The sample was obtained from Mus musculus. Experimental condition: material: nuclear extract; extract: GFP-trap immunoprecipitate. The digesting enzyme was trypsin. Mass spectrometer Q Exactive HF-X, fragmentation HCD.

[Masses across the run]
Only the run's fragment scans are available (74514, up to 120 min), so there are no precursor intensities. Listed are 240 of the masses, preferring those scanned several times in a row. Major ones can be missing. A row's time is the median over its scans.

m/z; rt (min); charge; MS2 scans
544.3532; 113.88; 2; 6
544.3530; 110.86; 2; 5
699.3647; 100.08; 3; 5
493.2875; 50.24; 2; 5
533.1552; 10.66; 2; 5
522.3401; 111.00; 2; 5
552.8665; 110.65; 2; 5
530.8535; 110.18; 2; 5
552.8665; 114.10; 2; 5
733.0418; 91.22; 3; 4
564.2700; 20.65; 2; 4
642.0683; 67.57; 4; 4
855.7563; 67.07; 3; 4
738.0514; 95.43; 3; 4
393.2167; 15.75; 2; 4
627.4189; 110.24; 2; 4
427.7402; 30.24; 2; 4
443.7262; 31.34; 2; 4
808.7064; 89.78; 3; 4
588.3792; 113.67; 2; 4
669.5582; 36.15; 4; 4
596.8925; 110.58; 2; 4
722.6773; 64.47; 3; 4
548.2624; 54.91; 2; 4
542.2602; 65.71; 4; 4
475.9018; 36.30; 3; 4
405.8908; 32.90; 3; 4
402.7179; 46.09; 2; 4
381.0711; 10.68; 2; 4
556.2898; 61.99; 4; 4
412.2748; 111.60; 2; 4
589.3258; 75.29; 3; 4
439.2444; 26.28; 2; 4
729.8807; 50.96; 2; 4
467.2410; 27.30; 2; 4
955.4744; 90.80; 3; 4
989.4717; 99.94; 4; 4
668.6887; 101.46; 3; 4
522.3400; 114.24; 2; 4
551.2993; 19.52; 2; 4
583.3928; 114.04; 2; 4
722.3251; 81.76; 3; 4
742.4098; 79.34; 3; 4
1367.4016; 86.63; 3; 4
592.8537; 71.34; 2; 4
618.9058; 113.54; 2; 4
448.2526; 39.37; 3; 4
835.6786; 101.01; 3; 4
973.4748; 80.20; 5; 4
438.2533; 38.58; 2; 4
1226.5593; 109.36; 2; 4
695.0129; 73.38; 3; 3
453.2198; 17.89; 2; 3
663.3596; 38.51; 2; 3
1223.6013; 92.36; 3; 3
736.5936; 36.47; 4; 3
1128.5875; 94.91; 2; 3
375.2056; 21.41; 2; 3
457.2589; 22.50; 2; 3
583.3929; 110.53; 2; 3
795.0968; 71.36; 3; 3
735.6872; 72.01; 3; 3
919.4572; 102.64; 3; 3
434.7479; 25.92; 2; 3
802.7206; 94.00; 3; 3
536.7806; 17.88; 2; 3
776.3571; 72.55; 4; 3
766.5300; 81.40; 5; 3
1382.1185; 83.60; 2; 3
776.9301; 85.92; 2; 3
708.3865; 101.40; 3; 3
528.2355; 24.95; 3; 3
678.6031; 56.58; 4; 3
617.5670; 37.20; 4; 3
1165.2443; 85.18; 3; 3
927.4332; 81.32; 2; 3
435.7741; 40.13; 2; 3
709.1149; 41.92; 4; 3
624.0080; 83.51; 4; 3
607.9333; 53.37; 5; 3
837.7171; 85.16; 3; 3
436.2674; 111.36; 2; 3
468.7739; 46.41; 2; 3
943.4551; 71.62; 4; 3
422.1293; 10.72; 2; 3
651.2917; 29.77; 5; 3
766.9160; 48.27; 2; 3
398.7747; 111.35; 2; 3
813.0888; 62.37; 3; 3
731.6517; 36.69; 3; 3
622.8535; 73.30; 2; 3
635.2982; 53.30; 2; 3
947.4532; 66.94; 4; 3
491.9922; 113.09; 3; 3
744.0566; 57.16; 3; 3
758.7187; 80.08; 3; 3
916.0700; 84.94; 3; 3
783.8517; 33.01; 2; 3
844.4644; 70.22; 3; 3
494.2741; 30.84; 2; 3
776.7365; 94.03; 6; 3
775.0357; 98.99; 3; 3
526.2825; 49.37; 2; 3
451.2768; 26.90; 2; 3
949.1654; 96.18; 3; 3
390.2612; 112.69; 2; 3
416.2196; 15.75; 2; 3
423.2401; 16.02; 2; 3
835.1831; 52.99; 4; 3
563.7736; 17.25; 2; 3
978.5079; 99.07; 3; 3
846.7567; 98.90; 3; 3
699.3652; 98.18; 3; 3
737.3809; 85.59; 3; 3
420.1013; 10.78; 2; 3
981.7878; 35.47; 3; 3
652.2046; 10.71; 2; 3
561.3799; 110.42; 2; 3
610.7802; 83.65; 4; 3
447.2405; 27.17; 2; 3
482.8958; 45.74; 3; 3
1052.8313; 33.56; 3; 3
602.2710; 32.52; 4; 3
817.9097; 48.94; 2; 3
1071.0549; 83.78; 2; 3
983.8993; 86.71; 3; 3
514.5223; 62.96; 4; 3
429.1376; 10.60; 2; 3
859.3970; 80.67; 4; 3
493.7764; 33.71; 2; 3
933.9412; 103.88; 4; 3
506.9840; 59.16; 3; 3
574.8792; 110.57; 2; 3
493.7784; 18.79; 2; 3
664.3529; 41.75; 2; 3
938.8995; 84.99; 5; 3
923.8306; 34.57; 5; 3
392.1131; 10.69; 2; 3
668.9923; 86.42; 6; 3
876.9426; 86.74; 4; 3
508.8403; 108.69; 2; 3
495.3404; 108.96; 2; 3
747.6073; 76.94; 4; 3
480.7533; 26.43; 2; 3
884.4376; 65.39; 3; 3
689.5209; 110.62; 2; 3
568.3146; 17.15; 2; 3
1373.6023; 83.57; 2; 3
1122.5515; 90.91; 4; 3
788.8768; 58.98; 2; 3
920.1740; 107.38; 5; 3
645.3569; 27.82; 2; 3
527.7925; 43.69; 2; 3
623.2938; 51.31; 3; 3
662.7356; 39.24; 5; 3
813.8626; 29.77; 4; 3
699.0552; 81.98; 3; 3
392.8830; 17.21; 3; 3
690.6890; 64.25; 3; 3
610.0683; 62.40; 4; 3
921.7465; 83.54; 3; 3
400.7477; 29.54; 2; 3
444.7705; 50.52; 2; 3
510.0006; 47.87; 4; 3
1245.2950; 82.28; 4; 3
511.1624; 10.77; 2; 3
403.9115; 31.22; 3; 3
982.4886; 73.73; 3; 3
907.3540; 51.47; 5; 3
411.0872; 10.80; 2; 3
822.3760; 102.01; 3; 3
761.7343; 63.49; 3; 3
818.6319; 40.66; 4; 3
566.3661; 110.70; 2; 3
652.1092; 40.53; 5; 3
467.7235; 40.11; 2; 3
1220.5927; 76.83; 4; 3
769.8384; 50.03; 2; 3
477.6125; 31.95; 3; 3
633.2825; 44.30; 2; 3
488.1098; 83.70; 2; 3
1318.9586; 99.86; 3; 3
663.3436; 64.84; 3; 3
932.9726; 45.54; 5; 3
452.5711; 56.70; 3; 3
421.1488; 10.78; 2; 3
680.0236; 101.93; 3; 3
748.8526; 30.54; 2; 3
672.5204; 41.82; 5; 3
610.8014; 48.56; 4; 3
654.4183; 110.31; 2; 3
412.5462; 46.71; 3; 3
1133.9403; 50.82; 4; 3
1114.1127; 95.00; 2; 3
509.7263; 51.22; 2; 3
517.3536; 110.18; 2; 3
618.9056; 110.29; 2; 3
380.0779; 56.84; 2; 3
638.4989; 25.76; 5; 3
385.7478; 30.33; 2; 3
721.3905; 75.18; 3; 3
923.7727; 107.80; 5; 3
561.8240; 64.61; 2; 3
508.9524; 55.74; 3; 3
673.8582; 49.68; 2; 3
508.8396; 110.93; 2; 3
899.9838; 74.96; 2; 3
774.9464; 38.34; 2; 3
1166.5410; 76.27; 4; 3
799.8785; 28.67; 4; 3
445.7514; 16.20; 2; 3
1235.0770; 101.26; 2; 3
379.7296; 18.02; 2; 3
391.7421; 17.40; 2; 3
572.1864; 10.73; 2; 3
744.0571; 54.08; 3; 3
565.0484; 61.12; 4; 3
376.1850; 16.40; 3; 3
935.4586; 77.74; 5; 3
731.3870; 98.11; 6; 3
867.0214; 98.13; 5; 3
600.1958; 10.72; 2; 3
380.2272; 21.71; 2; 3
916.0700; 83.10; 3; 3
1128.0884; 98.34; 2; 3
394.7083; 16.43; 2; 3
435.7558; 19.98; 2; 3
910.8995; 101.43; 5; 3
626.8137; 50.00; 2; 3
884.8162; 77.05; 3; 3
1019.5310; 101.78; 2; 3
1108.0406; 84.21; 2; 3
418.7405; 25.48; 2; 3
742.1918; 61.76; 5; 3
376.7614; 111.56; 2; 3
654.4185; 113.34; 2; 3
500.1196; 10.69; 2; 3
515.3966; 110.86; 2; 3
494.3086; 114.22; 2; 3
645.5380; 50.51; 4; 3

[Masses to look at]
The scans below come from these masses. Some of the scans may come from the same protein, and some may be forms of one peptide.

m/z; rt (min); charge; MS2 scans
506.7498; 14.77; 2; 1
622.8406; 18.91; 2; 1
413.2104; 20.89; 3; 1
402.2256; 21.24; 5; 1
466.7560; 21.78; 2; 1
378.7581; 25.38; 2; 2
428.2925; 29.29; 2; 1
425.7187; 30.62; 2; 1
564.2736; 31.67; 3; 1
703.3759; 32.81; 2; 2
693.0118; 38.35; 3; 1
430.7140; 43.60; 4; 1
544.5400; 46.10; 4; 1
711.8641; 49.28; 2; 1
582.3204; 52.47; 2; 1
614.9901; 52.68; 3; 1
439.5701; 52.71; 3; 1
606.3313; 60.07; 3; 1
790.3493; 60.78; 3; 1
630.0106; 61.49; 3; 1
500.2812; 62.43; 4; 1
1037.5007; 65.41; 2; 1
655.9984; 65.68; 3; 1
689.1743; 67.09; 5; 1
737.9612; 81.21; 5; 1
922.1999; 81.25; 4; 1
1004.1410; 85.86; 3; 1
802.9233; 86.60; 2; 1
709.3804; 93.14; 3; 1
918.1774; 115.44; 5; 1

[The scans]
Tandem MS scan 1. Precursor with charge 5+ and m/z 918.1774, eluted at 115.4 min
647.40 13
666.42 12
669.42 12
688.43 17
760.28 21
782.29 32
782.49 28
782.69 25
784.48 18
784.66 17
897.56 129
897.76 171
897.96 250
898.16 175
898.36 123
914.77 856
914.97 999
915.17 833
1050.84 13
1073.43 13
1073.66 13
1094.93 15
Putative peptide: unknown

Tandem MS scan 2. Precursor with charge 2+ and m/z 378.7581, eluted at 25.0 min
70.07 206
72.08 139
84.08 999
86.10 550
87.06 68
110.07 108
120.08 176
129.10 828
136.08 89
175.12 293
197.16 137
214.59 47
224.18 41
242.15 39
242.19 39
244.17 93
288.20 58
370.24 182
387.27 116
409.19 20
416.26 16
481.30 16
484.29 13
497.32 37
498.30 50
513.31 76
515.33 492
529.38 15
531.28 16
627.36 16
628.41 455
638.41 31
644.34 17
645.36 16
Putative peptide: KILGAVR
Conf.: about even
Close rivals: none
Protein: pre-mRNA splicing regulator USH1G (Ush1g, Q80T11), if the peptide is right
Peak assignments:
84.08: imm. K-17
86.10: imm. L/I
515.33: y5
628.41: y6
175.12: y1
370.24: p-17^2+
72.08: imm. V
498.30: y5-17
224.18: b2-18
242.15: internal LGA
242.19: b2

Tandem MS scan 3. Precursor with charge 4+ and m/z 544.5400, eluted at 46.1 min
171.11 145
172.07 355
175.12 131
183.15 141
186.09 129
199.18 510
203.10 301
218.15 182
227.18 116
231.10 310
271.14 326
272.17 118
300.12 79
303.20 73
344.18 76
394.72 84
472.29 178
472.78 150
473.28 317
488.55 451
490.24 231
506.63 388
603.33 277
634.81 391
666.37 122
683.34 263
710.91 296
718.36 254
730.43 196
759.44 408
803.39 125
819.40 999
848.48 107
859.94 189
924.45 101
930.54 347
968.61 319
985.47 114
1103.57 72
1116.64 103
Putative peptide: LITELMNEKNTLQEENKK
Conf.: highly likely
Close rivals: none
Protein: DNA endonuclease RBBP8 (Rbbp8, Q80YR6)
Peak assignments:
199.18: a2
859.94: y14^2+
803.39: y13^2+
227.18: b2
924.45: y15^2+
1103.57: y9

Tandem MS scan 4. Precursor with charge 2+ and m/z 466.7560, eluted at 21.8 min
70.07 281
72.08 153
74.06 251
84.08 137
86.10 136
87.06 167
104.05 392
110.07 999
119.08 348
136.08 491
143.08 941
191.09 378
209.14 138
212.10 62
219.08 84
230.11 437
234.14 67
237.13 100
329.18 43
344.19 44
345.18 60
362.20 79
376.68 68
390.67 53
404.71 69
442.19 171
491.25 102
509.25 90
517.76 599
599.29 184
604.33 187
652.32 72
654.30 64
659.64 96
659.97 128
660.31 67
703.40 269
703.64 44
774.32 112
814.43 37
Putative peptide: TQVLEQSK
Conf.: almost certain
Close rivals: none
Protein: CWF19-like protein 2 (Cwf19l2, Q8BG79)
Peak assignments:
230.11: b2
703.40: y6
74.06: a1
604.33: y5
72.08: imm. V
84.08: imm. K-17
86.10: imm. L/I
491.25: y4
362.20: y3
234.14: y2
212.10: b2-18
345.18: y3-17
344.19: y3-18
329.18: b3
814.43: y7-17

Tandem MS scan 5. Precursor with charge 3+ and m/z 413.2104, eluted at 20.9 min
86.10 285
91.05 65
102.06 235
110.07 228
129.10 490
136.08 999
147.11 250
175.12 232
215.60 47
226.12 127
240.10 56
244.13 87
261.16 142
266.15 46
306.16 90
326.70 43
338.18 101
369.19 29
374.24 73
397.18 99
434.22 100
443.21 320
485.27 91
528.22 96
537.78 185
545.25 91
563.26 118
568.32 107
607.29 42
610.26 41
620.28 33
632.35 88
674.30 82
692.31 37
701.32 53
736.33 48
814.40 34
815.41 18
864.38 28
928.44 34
Putative peptide: YGRETEQLNK
Conf.: almost certain
Close rivals: none
Protein: Dedicator of cytokinesis protein 11 (Dock11, A2AF47)
Peak assignments:
136.08: imm. Y
129.10: y1-18
86.10: imm. L/I
147.11: y1
102.06: imm. E
537.78: y9^2+
261.16: y2
485.27: y4-17
244.13: y2-17
374.24: y3
736.33: b6
607.29: b5
864.38: b7
Probably co-isolated: QREMEEQMR (3+, m/z 412.85): y1 175.12, y2 306.16, y3 434.22, b4 545.25, y4 563.26, b5 674.30

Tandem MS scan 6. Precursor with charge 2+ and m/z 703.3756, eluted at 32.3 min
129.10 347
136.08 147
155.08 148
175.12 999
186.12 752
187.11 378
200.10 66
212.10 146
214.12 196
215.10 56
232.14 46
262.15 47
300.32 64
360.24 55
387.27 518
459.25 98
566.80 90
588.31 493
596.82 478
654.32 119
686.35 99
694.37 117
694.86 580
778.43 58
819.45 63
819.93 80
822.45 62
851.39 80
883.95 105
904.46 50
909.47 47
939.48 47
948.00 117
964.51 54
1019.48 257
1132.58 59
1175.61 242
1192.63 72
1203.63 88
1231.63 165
Putative peptide: NVPNWHRDLVR
Conf.: almost certain
Close rivals: none
Protein: GTP-binding nuclear protein Ran (Ran, P62827)
Peak assignments:
175.12: y1
186.12: a2
694.86: p-17^2+
387.27: y3
588.31: y9-17^2+
596.82: y9^2+
1019.48: b8
1175.61: y9-17
214.12: b2
1231.63: b10
212.10: internal PN
694.37: p-18^2+
1203.63: a10
1192.63: y9
778.43: y6-17
964.51: y7-17
904.46: b7

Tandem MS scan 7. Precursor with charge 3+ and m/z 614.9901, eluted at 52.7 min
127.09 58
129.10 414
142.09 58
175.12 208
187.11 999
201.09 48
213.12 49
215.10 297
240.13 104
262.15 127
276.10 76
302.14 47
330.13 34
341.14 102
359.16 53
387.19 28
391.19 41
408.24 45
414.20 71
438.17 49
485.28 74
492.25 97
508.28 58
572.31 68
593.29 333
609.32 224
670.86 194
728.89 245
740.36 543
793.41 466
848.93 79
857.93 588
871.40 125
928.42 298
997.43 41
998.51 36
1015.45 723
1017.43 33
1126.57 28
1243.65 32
Putative peptide: KEEAEIQAELERLER
Conf.: almost certain
Close rivals: none
Protein: Serine/threonine-protein kinase tousled-like 1 (Tlk1, Q8C0V0) (or a close relative)
Peak assignments:
857.93: y14^2+
793.41: y13^2+
728.89: y12^2+
609.32: p-17^3+
175.12: y1
240.13: b2-18
848.93: y14-18^2+
572.31: y9^2+
508.28: y8^2+
408.24: y6^2+
330.13: internal EEA
387.19: b3
Probably co-isolated: DVSGMFTTESR (2+, m/z 615.28): b2 215.10, y2 262.15, b3 302.14, b4 359.16, y3 391.19, y5 593.29, y6 740.36, y7 871.40, y8 928.42, y9 1015.45

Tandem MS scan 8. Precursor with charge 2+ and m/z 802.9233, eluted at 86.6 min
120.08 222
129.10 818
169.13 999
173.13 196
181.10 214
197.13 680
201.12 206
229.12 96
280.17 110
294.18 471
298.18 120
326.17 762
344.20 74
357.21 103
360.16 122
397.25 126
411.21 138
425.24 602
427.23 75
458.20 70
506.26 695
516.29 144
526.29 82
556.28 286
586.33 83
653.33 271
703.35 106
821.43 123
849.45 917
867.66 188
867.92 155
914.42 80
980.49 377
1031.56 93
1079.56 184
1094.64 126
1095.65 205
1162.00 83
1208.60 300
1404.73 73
Putative peptide: VTPVEVMPVFPDFK
Conf.: almost certain
Close rivals: none
Protein: RNA polymerase II-associated factor 1 homolog (Paf1, Q8K2T8)
Peak assignments:
169.13: internal PV-28
849.45: y7
129.10: y1-18
326.17: internal PVE
506.26: y4
197.13: internal PV
425.24: internal PVEV
294.18: y2
980.49: y8
1208.60: y10
556.28: internal PVEVM
653.33: y5
120.08: imm. F
201.12: b2
173.13: a2
1079.56: y9
397.25: b4
360.16: internal EVM
298.18: b3
280.17: b3-18
229.12: internal VE
526.29: b5
344.20: internal PVF
1404.73: y12

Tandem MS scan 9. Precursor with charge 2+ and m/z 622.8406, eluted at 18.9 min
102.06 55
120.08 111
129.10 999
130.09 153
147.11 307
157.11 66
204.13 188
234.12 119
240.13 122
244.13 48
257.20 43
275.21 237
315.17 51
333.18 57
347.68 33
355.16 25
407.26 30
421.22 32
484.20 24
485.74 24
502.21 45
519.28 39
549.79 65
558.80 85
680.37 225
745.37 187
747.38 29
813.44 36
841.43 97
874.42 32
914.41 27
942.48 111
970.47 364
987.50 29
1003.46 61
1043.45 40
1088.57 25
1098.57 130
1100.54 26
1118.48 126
Putative peptide: RHLTGEFEKK
Conf.: almost certain
Close rivals: none
Protein: GTP-binding nuclear protein Ran (Ran, P62827)
Peak assignments:
129.10: y1-18
970.47: b8
147.11: y1
275.21: y2
680.37: y5
130.09: y1-17
1098.57: b9
942.48: a8
120.08: imm. F
841.43: b7
549.79: b9^2+
102.06: imm. E
257.20: y2-18
813.44: a7
347.68: b6^2+
421.22: b7^2+
407.26: b3
1088.57: y9
485.74: b8^2+

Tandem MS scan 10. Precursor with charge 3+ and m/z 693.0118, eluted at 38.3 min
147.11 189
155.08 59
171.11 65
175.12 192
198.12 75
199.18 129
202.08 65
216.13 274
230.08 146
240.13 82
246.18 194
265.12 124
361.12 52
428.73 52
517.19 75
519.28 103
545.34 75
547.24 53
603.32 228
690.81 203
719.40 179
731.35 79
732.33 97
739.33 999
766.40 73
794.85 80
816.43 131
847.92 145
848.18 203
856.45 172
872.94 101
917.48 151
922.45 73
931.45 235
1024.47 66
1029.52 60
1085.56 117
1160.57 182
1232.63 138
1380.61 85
Putative peptide: SKSEDNALFTQHSLGSEVK
Conf.: almost certain
Close rivals: none
Protein: DNA endonuclease RBBP8 (Rbbp8, Q80YR6)
Peak assignments:
216.13: b2
931.45: y17^2+
246.18: y2
147.11: y1
719.40: y7
856.45: y8
1232.63: y11
265.12: b5-18^2+
1085.56: y10
519.28: y5
198.12: b2-18
922.45: y17-18^2+
547.24: b5
428.73: y8^2+

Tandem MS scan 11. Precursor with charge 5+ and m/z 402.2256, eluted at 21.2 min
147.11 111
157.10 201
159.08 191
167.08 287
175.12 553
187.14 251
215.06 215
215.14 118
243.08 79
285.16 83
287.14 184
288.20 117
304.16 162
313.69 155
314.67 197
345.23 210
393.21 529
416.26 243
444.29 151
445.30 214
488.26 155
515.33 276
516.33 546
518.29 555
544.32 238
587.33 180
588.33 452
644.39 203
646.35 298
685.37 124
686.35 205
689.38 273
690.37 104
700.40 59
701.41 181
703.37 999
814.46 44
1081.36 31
Putative peptide: not identified

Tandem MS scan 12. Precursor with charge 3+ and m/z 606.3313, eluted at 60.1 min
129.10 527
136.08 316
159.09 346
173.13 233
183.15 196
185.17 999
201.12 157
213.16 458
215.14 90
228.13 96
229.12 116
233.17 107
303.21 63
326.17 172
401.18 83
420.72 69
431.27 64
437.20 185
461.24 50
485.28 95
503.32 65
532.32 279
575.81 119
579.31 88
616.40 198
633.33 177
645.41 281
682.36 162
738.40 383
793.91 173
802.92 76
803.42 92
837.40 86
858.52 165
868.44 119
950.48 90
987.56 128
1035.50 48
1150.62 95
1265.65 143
Putative peptide: LVEPLDYENVITQRK
Conf.: almost certain
Close rivals: none
Protein: Dedicator of cytokinesis protein 11 (Dock11, A2AF47)
Peak assignments:
185.17: a2
129.10: y1-18
213.16: b2
738.40: y12^2+
136.08: imm. Y
645.41: y5
532.32: y4
633.33: y10^2+
793.91: y13-18^2+
326.17: internal VEP
858.52: y7
201.12: internal VE-28
1265.65: y10
987.56: y8
575.81: y9^2+
229.12: internal VE
485.28: y8-18^2+
1150.62: y9
803.42: y13^2+ 13C
215.14: internal IT
802.92: y13^2+
431.27: y3
303.21: y2

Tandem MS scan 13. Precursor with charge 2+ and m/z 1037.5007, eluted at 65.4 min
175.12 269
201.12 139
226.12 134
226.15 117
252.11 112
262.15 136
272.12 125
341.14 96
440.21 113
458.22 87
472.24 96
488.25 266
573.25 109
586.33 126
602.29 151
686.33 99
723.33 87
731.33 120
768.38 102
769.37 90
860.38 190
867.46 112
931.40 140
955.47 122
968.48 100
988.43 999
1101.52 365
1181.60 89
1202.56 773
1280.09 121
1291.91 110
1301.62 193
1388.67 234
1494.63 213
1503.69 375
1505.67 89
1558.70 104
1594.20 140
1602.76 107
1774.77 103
Putative peptide: ISVGDVDSVTIGAEENPESR
Conf.: almost certain
Close rivals: none
Protein: MKIAA1993 protein (Zbtb34, Q69Z45)
Peak assignments:
988.43: y9
1202.56: y11
1503.69: y14
1101.52: y10
175.12: y1
488.25: y4
1388.67: y13
1301.62: y12
860.38: y7
602.29: y5
931.40: y8
201.12: b2
262.15: y2
272.12: internal VGD
955.47: b10-18
731.33: y6
1602.76: y15
686.33: b7
341.14: internal ENP
472.24: b5

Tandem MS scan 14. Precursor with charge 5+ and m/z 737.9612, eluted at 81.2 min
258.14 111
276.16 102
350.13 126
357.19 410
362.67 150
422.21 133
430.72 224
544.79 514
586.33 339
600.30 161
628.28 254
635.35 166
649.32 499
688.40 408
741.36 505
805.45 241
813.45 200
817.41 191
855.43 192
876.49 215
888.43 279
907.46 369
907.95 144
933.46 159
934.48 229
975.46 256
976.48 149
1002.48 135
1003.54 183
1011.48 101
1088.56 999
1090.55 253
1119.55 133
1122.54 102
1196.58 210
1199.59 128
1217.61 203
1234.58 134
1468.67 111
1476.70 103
Putative peptide: GDGRQNLFSFDSEVQRLDFSGIEPDVKPFEEK
Conf.: highly likely
Close rivals: none
Protein: Dedicator of cytokinesis protein 11 (Dock11, A2AF47)
Peak assignments:
1088.56: y9
544.79: y9^2+
741.36: b7
649.32: y5
888.43: b8
975.46: b9
628.28: b6
876.49: y7
1217.61: y10
855.43: y22^3+
600.30: y10-18^2+
933.46: y24^3+
362.67: b7-17^2+
1199.59: y10-18
350.13: internal SFD
258.14: y2-18
276.16: y2
1122.54: b10

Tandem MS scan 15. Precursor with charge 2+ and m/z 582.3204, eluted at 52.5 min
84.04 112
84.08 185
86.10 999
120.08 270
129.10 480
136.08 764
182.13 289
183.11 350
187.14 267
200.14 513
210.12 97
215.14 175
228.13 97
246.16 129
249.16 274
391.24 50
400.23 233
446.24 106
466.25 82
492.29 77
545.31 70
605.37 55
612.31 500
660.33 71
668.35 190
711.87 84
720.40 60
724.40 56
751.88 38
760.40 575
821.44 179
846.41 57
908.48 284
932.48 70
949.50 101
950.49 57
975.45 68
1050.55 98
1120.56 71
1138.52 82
Putative peptide: ITQTDLTMLK
Conf.: almost certain
Close rivals: none
Protein: Serine/threonine-protein kinase tousled-like 1 (Tlk1, Q8C0V0)
Peak assignments:
86.10: imm. L/I
129.10: y1-18
187.14: a2
84.08: imm. K-17
821.44: y7
215.14: b2
84.04: imm. Q-17
949.50: y8
1050.55: y9
466.25: y8-18^2+
492.29: y4
932.48: y8-17
720.40: y6
605.37: y5
391.24: y3

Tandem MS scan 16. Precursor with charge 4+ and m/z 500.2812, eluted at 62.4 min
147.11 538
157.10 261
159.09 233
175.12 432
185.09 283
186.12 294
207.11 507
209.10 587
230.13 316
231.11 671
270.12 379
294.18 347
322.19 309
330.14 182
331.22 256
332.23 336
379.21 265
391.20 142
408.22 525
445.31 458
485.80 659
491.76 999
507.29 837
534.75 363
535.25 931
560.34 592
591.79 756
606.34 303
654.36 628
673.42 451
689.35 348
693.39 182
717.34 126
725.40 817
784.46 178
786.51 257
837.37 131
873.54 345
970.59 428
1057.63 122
Putative peptide: AHLGLNTSFSPSLLDIGKK
Conf.: almost certain
Close rivals: none
Protein: DNA endonuclease RBBP8 (Rbbp8, Q80YR6)
Peak assignments:
485.80: y9^2+
560.34: y5
209.10: b2
147.11: y1
445.31: y4
673.42: y6
970.59: y9
873.54: y8
332.23: y3
322.19: b3
606.34: b6
379.21: b4
786.51: y7
1057.63: y10
Probably co-isolated: QFAFVNFK (2+, m/z 500.77): y2 294.18, y3 408.22, y4 507.29, y5 654.36, y6 725.40

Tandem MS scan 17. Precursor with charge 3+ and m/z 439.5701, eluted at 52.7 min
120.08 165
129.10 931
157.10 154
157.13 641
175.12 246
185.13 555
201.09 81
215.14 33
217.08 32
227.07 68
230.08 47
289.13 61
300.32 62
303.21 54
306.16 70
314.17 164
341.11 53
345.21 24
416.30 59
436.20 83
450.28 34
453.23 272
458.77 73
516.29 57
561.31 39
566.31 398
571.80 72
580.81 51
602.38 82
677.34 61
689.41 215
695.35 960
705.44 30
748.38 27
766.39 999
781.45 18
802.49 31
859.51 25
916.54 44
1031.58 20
Putative peptide: GVEDGGLSWLRK
Conf.: almost certain
Close rivals: none
Protein: CWF19-like protein 2 (Cwf19l2, Q8BG79)
Peak assignments:
129.10: a2
689.41: y5
157.10: b2
602.38: y4
458.77: y8^2+
571.80: y10-18^2+
416.30: y3
516.29: y9^2+
303.21: y2
580.81: y10^2+
230.08: internal DGG
916.54: y8
802.49: y6
859.51: y7
345.21: y5^2+
Probably co-isolated: IAEIFMR (2+, m/z 440.24): y1 175.12, b2 185.13, y2 306.16, b3 314.17, y3 453.23, y4 566.31, y5 695.35, y6 766.39

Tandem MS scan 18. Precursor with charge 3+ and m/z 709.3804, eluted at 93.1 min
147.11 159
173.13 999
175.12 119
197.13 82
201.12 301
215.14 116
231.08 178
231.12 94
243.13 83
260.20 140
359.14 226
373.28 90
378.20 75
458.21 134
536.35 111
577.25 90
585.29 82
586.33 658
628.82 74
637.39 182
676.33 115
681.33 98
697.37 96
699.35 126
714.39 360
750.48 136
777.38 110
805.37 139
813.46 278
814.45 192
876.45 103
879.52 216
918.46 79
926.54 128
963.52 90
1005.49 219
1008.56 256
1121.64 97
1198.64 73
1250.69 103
Putative peptide: SLFDDKAVEIEELTYIIK
Conf.: almost certain
Close rivals: none
Protein: Syntaxin-5 (Stx5, Q8K1E0)
Peak assignments:
173.13: a2
201.12: b2
1008.56: y8
1005.49: b9
879.52: y7
637.39: y5
147.11: y1
260.20: y2
750.48: y6
215.14: internal LT
536.35: y4
777.38: b7
876.45: b8
1250.69: y10
373.28: y3
243.13: internal EI
197.13: internal LT-18
378.20: internal LTY

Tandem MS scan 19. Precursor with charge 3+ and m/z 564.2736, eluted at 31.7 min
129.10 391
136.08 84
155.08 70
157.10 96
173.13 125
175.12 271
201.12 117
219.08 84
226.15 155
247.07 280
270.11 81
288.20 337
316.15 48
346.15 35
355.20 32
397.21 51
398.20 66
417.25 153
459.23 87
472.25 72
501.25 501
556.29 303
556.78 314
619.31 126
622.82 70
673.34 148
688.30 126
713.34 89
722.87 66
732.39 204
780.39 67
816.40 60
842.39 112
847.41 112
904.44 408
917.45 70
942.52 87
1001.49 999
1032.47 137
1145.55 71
Putative peptide: MDVTVIDTKDSSHSR
Conf.: almost certain
Close rivals: none
Protein: DNA endonuclease RBBP8 (Rbbp8, Q80YR6)
Peak assignments:
247.07: b2
175.12: y1
673.34: y12^2+
1032.47: y9
688.30: y6
459.23: y8^2+
219.08: a2
1145.55: y10
622.82: y11^2+
917.45: y8
780.39: y14^2+
722.87: y13^2+
816.40: y7
316.15: internal DVT
346.15: b3

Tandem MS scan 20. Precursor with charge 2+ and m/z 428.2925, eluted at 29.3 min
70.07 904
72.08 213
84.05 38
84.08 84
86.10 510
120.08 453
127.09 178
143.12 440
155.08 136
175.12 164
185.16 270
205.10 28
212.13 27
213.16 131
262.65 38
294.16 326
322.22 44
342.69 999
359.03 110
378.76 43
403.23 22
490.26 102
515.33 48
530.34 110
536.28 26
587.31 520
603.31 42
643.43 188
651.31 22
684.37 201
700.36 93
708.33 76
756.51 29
Putative peptide: VLINIRK
Conf.: less likely
Close rivals: VLLKQVR - less likely
Peak assignments (best match):
86.10: imm. L/I
185.16: a2
72.08: imm. V
643.43: y5
213.16: b2
530.34: y4
84.08: imm. K-17
322.22: y5^2+
378.76: y6^2+
756.51: y6

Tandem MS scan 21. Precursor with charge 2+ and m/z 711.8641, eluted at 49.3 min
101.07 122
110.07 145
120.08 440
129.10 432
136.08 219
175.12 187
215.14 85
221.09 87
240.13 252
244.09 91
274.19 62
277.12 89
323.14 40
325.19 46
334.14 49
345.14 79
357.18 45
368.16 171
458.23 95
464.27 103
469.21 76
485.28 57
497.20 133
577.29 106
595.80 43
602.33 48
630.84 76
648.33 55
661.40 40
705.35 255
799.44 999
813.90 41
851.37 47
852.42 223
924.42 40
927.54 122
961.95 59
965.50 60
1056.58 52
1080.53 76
Putative peptide: LTQDLFGAGSGTAGK
Conf.: almost certain
Close rivals: none
Protein: Nuclear factor related to kappa-B-binding protein (Nfrkb, Q6PIJ4)
Peak assignments:
120.08: imm. F
129.10: y1-18
705.35: y9
852.42: y10
101.07: imm. Q
577.29: y7
458.23: b4
215.14: b2
345.14: internal TQD
1080.53: y12
965.50: y11
648.33: y8
325.19: b3-18
357.18: internal QDL
595.80: y13-18^2+

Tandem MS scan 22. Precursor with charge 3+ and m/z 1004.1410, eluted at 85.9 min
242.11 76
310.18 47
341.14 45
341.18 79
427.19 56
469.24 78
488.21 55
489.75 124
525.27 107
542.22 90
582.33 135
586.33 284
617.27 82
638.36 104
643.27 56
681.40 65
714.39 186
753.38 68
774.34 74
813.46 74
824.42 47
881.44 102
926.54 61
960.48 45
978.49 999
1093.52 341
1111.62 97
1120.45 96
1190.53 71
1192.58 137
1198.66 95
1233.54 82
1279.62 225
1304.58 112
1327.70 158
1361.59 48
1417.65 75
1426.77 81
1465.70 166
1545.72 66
Putative peptide: ALPSNQDTSFENIQWSVDPGADLSQYK
Conf.: almost certain
Close rivals: none
Protein: DNA endonuclease RBBP8 (Rbbp8, Q80YR6)
Peak assignments:
978.49: y9
1093.52: y10
1279.62: y12
1465.70: y13
1192.58: y11
489.75: y9^2+
1304.58: b12
525.27: y4
638.36: y5
881.44: y8
542.22: internal PSNQD
1417.65: b13
1190.53: b11
753.38: y6
1545.72: b14
427.19: internal PSNQ
643.27: internal PSNQDT
488.21: internal WSVD
824.42: y7
310.18: y2
341.14: internal DPGA
960.48: y9-18

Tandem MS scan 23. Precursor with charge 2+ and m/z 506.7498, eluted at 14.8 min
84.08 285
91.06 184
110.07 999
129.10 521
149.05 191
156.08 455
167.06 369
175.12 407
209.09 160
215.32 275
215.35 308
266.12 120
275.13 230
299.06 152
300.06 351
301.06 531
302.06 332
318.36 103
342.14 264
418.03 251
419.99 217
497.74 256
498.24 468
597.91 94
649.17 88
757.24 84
Putative peptide: no peptide assigned

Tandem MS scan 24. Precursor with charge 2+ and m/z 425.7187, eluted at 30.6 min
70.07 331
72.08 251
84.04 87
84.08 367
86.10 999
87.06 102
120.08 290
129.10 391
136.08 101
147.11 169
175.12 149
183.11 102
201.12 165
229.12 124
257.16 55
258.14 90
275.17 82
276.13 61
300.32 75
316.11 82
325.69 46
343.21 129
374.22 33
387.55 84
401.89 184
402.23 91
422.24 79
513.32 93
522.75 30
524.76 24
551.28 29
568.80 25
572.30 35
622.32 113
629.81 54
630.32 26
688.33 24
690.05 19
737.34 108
Putative peptide: IDAEFQK
Conf.: highly likely
Close rivals: LDAEFQK - less likely
Protein: Cytoskeleton-associated protein 5 (Ckap5, A2AGT5) (or a close relative)
Peak assignments (best match):
86.10: imm. L/I
129.10: y1-18
84.08: imm. K-17
120.08: imm. F
147.11: y1
201.12: a2
229.12: b2
622.32: y5
737.34: y6
258.14: y2-17
84.04: imm. E-18
316.11: internal DAE
275.17: y2
422.24: y3
276.13: internal FQ
257.16: y2-18
551.28: y4

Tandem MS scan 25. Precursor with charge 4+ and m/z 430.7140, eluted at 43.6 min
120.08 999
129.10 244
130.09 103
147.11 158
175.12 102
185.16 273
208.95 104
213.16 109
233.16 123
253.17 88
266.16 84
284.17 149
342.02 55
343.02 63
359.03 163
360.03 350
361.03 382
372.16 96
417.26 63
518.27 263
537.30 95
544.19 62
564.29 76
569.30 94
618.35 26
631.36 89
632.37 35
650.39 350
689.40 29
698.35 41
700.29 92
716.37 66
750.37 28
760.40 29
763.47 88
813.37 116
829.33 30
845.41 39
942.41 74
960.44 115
Putative peptide: FLRPSDEDELSFHK
Conf.: almost certain
Close rivals: none
Protein: CWF19-like protein 2 (Cwf19l2, Q8BG79)
Peak assignments:
120.08: imm. F
518.27: y4
129.10: y1-18
147.11: y1
284.17: y2
233.16: a2
960.44: b8
130.09: y1-17
372.16: internal SFH
631.36: y5
266.16: y2-18
716.37: b6
417.26: b3
544.19: internal PSDED
845.41: b7
760.40: y6

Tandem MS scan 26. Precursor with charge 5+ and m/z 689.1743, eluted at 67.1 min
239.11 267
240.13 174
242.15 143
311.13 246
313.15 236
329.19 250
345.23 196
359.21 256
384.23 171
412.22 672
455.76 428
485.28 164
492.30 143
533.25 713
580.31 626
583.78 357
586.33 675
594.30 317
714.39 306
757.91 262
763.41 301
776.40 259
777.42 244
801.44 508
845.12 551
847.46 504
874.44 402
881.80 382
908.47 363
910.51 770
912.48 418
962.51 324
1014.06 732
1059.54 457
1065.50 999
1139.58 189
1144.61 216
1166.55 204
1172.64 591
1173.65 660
Putative peptide: HTLQNINSVQLKELEEEWVKLPTGAPKPSR
Conf.: about even
Close rivals: none
Protein: Cytoskeleton-associated protein 5 (Ckap5, A2AGT5), if the peptide is right
Peak assignments:
910.51: y9
801.44: b14-17^2+
455.76: y9^2+
912.48: y16^2+
594.30: b5
239.11: b2
359.21: y3

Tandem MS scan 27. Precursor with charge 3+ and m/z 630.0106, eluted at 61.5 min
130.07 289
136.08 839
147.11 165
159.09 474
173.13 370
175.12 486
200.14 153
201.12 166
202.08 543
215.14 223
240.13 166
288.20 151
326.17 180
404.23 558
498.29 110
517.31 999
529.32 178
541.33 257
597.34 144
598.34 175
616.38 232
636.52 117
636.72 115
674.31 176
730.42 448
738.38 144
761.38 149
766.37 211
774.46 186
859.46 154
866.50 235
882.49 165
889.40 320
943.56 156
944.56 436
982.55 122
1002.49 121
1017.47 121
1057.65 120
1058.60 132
Putative peptide: AKLVEPLDYENVITQR
Conf.: almost certain
Close rivals: none
Protein: Dedicator of cytokinesis protein 11 (Dock11, A2AF47)
Peak assignments:
517.31: y4
136.08: imm. Y
404.23: y3
175.12: y1
730.42: y6
541.33: b5
866.50: b8
616.38: y5
215.14: internal IT
326.17: internal VEP
859.46: y7
200.14: b2

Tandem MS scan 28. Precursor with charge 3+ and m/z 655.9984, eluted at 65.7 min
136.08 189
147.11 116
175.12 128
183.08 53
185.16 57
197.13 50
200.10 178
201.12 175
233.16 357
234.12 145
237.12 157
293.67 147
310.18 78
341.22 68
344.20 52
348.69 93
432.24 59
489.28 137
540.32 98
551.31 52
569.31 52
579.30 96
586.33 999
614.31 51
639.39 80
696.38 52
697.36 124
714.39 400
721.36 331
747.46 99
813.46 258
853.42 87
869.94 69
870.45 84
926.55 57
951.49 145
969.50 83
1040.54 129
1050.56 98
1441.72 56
Putative peptide: FITYPFDQNRFVQYK
Conf.: highly likely
Close rivals: none
Protein: RNA polymerase II-associated factor 1 homolog (Paf1, Q8K2T8)
Peak assignments:
233.16: a2
721.36: y11^2+
136.08: imm. Y
147.11: y1
853.42: y13^2+
310.18: y2
1441.72: y11
344.20: b3-18

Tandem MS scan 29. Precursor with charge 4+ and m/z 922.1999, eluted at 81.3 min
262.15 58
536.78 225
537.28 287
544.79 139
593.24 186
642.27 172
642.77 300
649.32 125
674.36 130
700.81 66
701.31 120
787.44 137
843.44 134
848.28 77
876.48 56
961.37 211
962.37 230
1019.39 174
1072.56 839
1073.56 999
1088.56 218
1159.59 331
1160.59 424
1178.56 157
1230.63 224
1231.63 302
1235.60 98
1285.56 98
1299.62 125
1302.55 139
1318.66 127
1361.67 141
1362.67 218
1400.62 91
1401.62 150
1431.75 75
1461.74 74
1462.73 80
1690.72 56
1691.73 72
The same neutral mass as scan 14, in a different charge state and at about the same time. Recurring here: that scan's y5, y7, y9 and y9^2+.
Putative peptide: GDGRQNLFSFDSEVQRLDFSGIEPDVKPFEEK
Conf.: about even
Close rivals: none
Protein: Dedicator of cytokinesis protein 11 (Dock11, A2AF47), if the peptide is right
Peak assignments:
1088.56: y9
1178.56: b21^2+
544.79: y9^2+
1299.62: b23^2+
649.32: y5
876.48: y7
Probably co-isolated: SMDHFDDIGPSVVMASPGMIQNGLSR (3+, m/z 921.10): y2 262.15, y6 674.36, y7 787.44, b7 848.28, b8 961.37, y10 1072.56, y11 1159.59, y12 1230.63, y13 1361.67, b13 1400.62

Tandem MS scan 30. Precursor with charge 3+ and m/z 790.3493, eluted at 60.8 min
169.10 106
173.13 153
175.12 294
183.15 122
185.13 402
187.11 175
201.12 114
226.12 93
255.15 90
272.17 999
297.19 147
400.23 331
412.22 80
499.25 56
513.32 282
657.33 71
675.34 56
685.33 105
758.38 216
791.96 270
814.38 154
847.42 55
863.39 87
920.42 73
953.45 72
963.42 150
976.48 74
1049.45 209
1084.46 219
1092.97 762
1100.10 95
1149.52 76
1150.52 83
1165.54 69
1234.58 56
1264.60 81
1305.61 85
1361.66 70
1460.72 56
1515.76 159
Putative peptide: ALSGDCM(ox)PAKDSWE(-h2o)TYCLQPR
Conf.: less likely
Close rivals: ALSGDCM(ox)PAKDS(-h2o)WETYCLQPR - less likely; ALSGDCM(ox)PAKDSWET(-h2o)YCLQPR - less likely
Protein: DNA endonuclease RBBP8 (Rbbp8, Q80YR6), if the peptide is right
Peak assignments (best match):
272.17: y2
1092.97: y19^2+
185.13: b2
400.23: y3
175.12: y1
513.32: y4
1084.46: y19-17^2+
1049.45: b19^2+
173.13: internal LS-28
963.42: y16^2+
297.19: internal PAK
201.12: internal LS
169.10: internal PA
685.33: internal PAKDSW
226.12: internal QP
255.15: y2-17
412.22: internal PAKD
1149.52: y20^2+
499.25: internal PAKDS

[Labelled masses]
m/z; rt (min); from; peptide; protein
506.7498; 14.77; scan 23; unknown; -
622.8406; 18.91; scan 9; RHLTGEFEKK; Ran
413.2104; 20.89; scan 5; YGRETEQLNK; Dock11
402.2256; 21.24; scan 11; unknown; -
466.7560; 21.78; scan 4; TQVLEQSK; Cwf19l2
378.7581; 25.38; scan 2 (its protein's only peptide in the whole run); KILGAVR (uncertain); Ush1g, if the peptide is right (rests on one peptide)
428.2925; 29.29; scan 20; VLINIRK (only a guess); -
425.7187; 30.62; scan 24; IDAEFQK; Ckap5 (or a close relative)
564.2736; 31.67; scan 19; MDVTVIDTKDSSHSR; Rbbp8
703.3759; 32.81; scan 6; NVPNWHRDLVR; Ran
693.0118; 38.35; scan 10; SKSEDNALFTQHSLGSEVK; Rbbp8
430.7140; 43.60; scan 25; FLRPSDEDELSFHK; Cwf19l2
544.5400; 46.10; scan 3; LITELMNEKNTLQEENKK; Rbbp8
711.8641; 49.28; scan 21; LTQDLFGAGSGTAGK; Nfrkb
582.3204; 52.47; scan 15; ITQTDLTMLK; Tlk1
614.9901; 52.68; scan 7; KEEAEIQAELERLER; Tlk1 (or a close relative)
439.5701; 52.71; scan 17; GVEDGGLSWLRK; Cwf19l2
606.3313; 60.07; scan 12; LVEPLDYENVITQRK; Dock11
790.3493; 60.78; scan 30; ALSGDCM(ox)PAKDSWE(-h2o)TYCLQPR (only a guess); Rbbp8, if the peptide is right
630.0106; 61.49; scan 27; AKLVEPLDYENVITQR; Dock11
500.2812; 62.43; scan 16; AHLGLNTSFSPSLLDIGKK; Rbbp8
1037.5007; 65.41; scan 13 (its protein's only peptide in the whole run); ISVGDVDSVTIGAEENPESR; Zbtb34 (rests on one peptide)
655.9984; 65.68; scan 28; FITYPFDQNRFVQYK; Paf1
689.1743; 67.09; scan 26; HTLQNINSVQLKELEEEWVKLPTGAPKPSR (uncertain); Ckap5, if the peptide is right
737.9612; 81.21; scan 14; GDGRQNLFSFDSEVQRLDFSGIEPDVKPFEEK; Dock11
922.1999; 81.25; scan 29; GDGRQNLFSFDSEVQRLDFSGIEPDVKPFEEK (uncertain); Dock11, if the peptide is right
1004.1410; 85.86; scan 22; ALPSNQDTSFENIQWSVDPGADLSQYK; Rbbp8
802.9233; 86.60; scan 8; VTPVEVMPVFPDFK; Paf1
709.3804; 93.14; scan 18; SLFDDKAVEIEELTYIIK; Stx5
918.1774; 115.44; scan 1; unknown; -

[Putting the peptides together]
- Scans 3, 10, 16, 19 and 22: 5 peptides of DNA endonuclease RBBP8 (Rbbp8, Q80YR6). These scans cover residues 116-133, 337-355, 376-394 and 639-680 of its 893 residues. Scan 30 may belong here too.
- Scans 4, 17 and 25: 3 peptides of CWF19-like protein 2 (Cwf19l2, Q8BG79). These scans cover residues 182-189, 220-231 and 362-375 of its 887 residues.
- Scans 5, 12, 14 and 27: 4 peptides of Dedicator of cytokinesis protein 11 (Dock11, A2AF47). These scans cover residues 37-53, 318-327 and 331-362 of its 2073 residues. Scan 29 may belong here too.
- Scans 6 and 9: 2 peptides of GTP-binding nuclear protein Ran (Ran, P62827). These scans cover residues 29-38 and 100-110 of its 216 residues.
- Scans 7 and 15: 2 peptides of Serine/threonine-protein kinase tousled-like 1 (Tlk1, Q8C0V0). These scans cover residues 211-220 and 412-426 of its 766 residues. 1 of the peptides could also come from a close relative.
- Scans 8 and 28: 2 peptides of RNA polymerase II-associated factor 1 homolog (Paf1, Q8K2T8). These scans cover residues 48-62 and 199-212 of its 535 residues.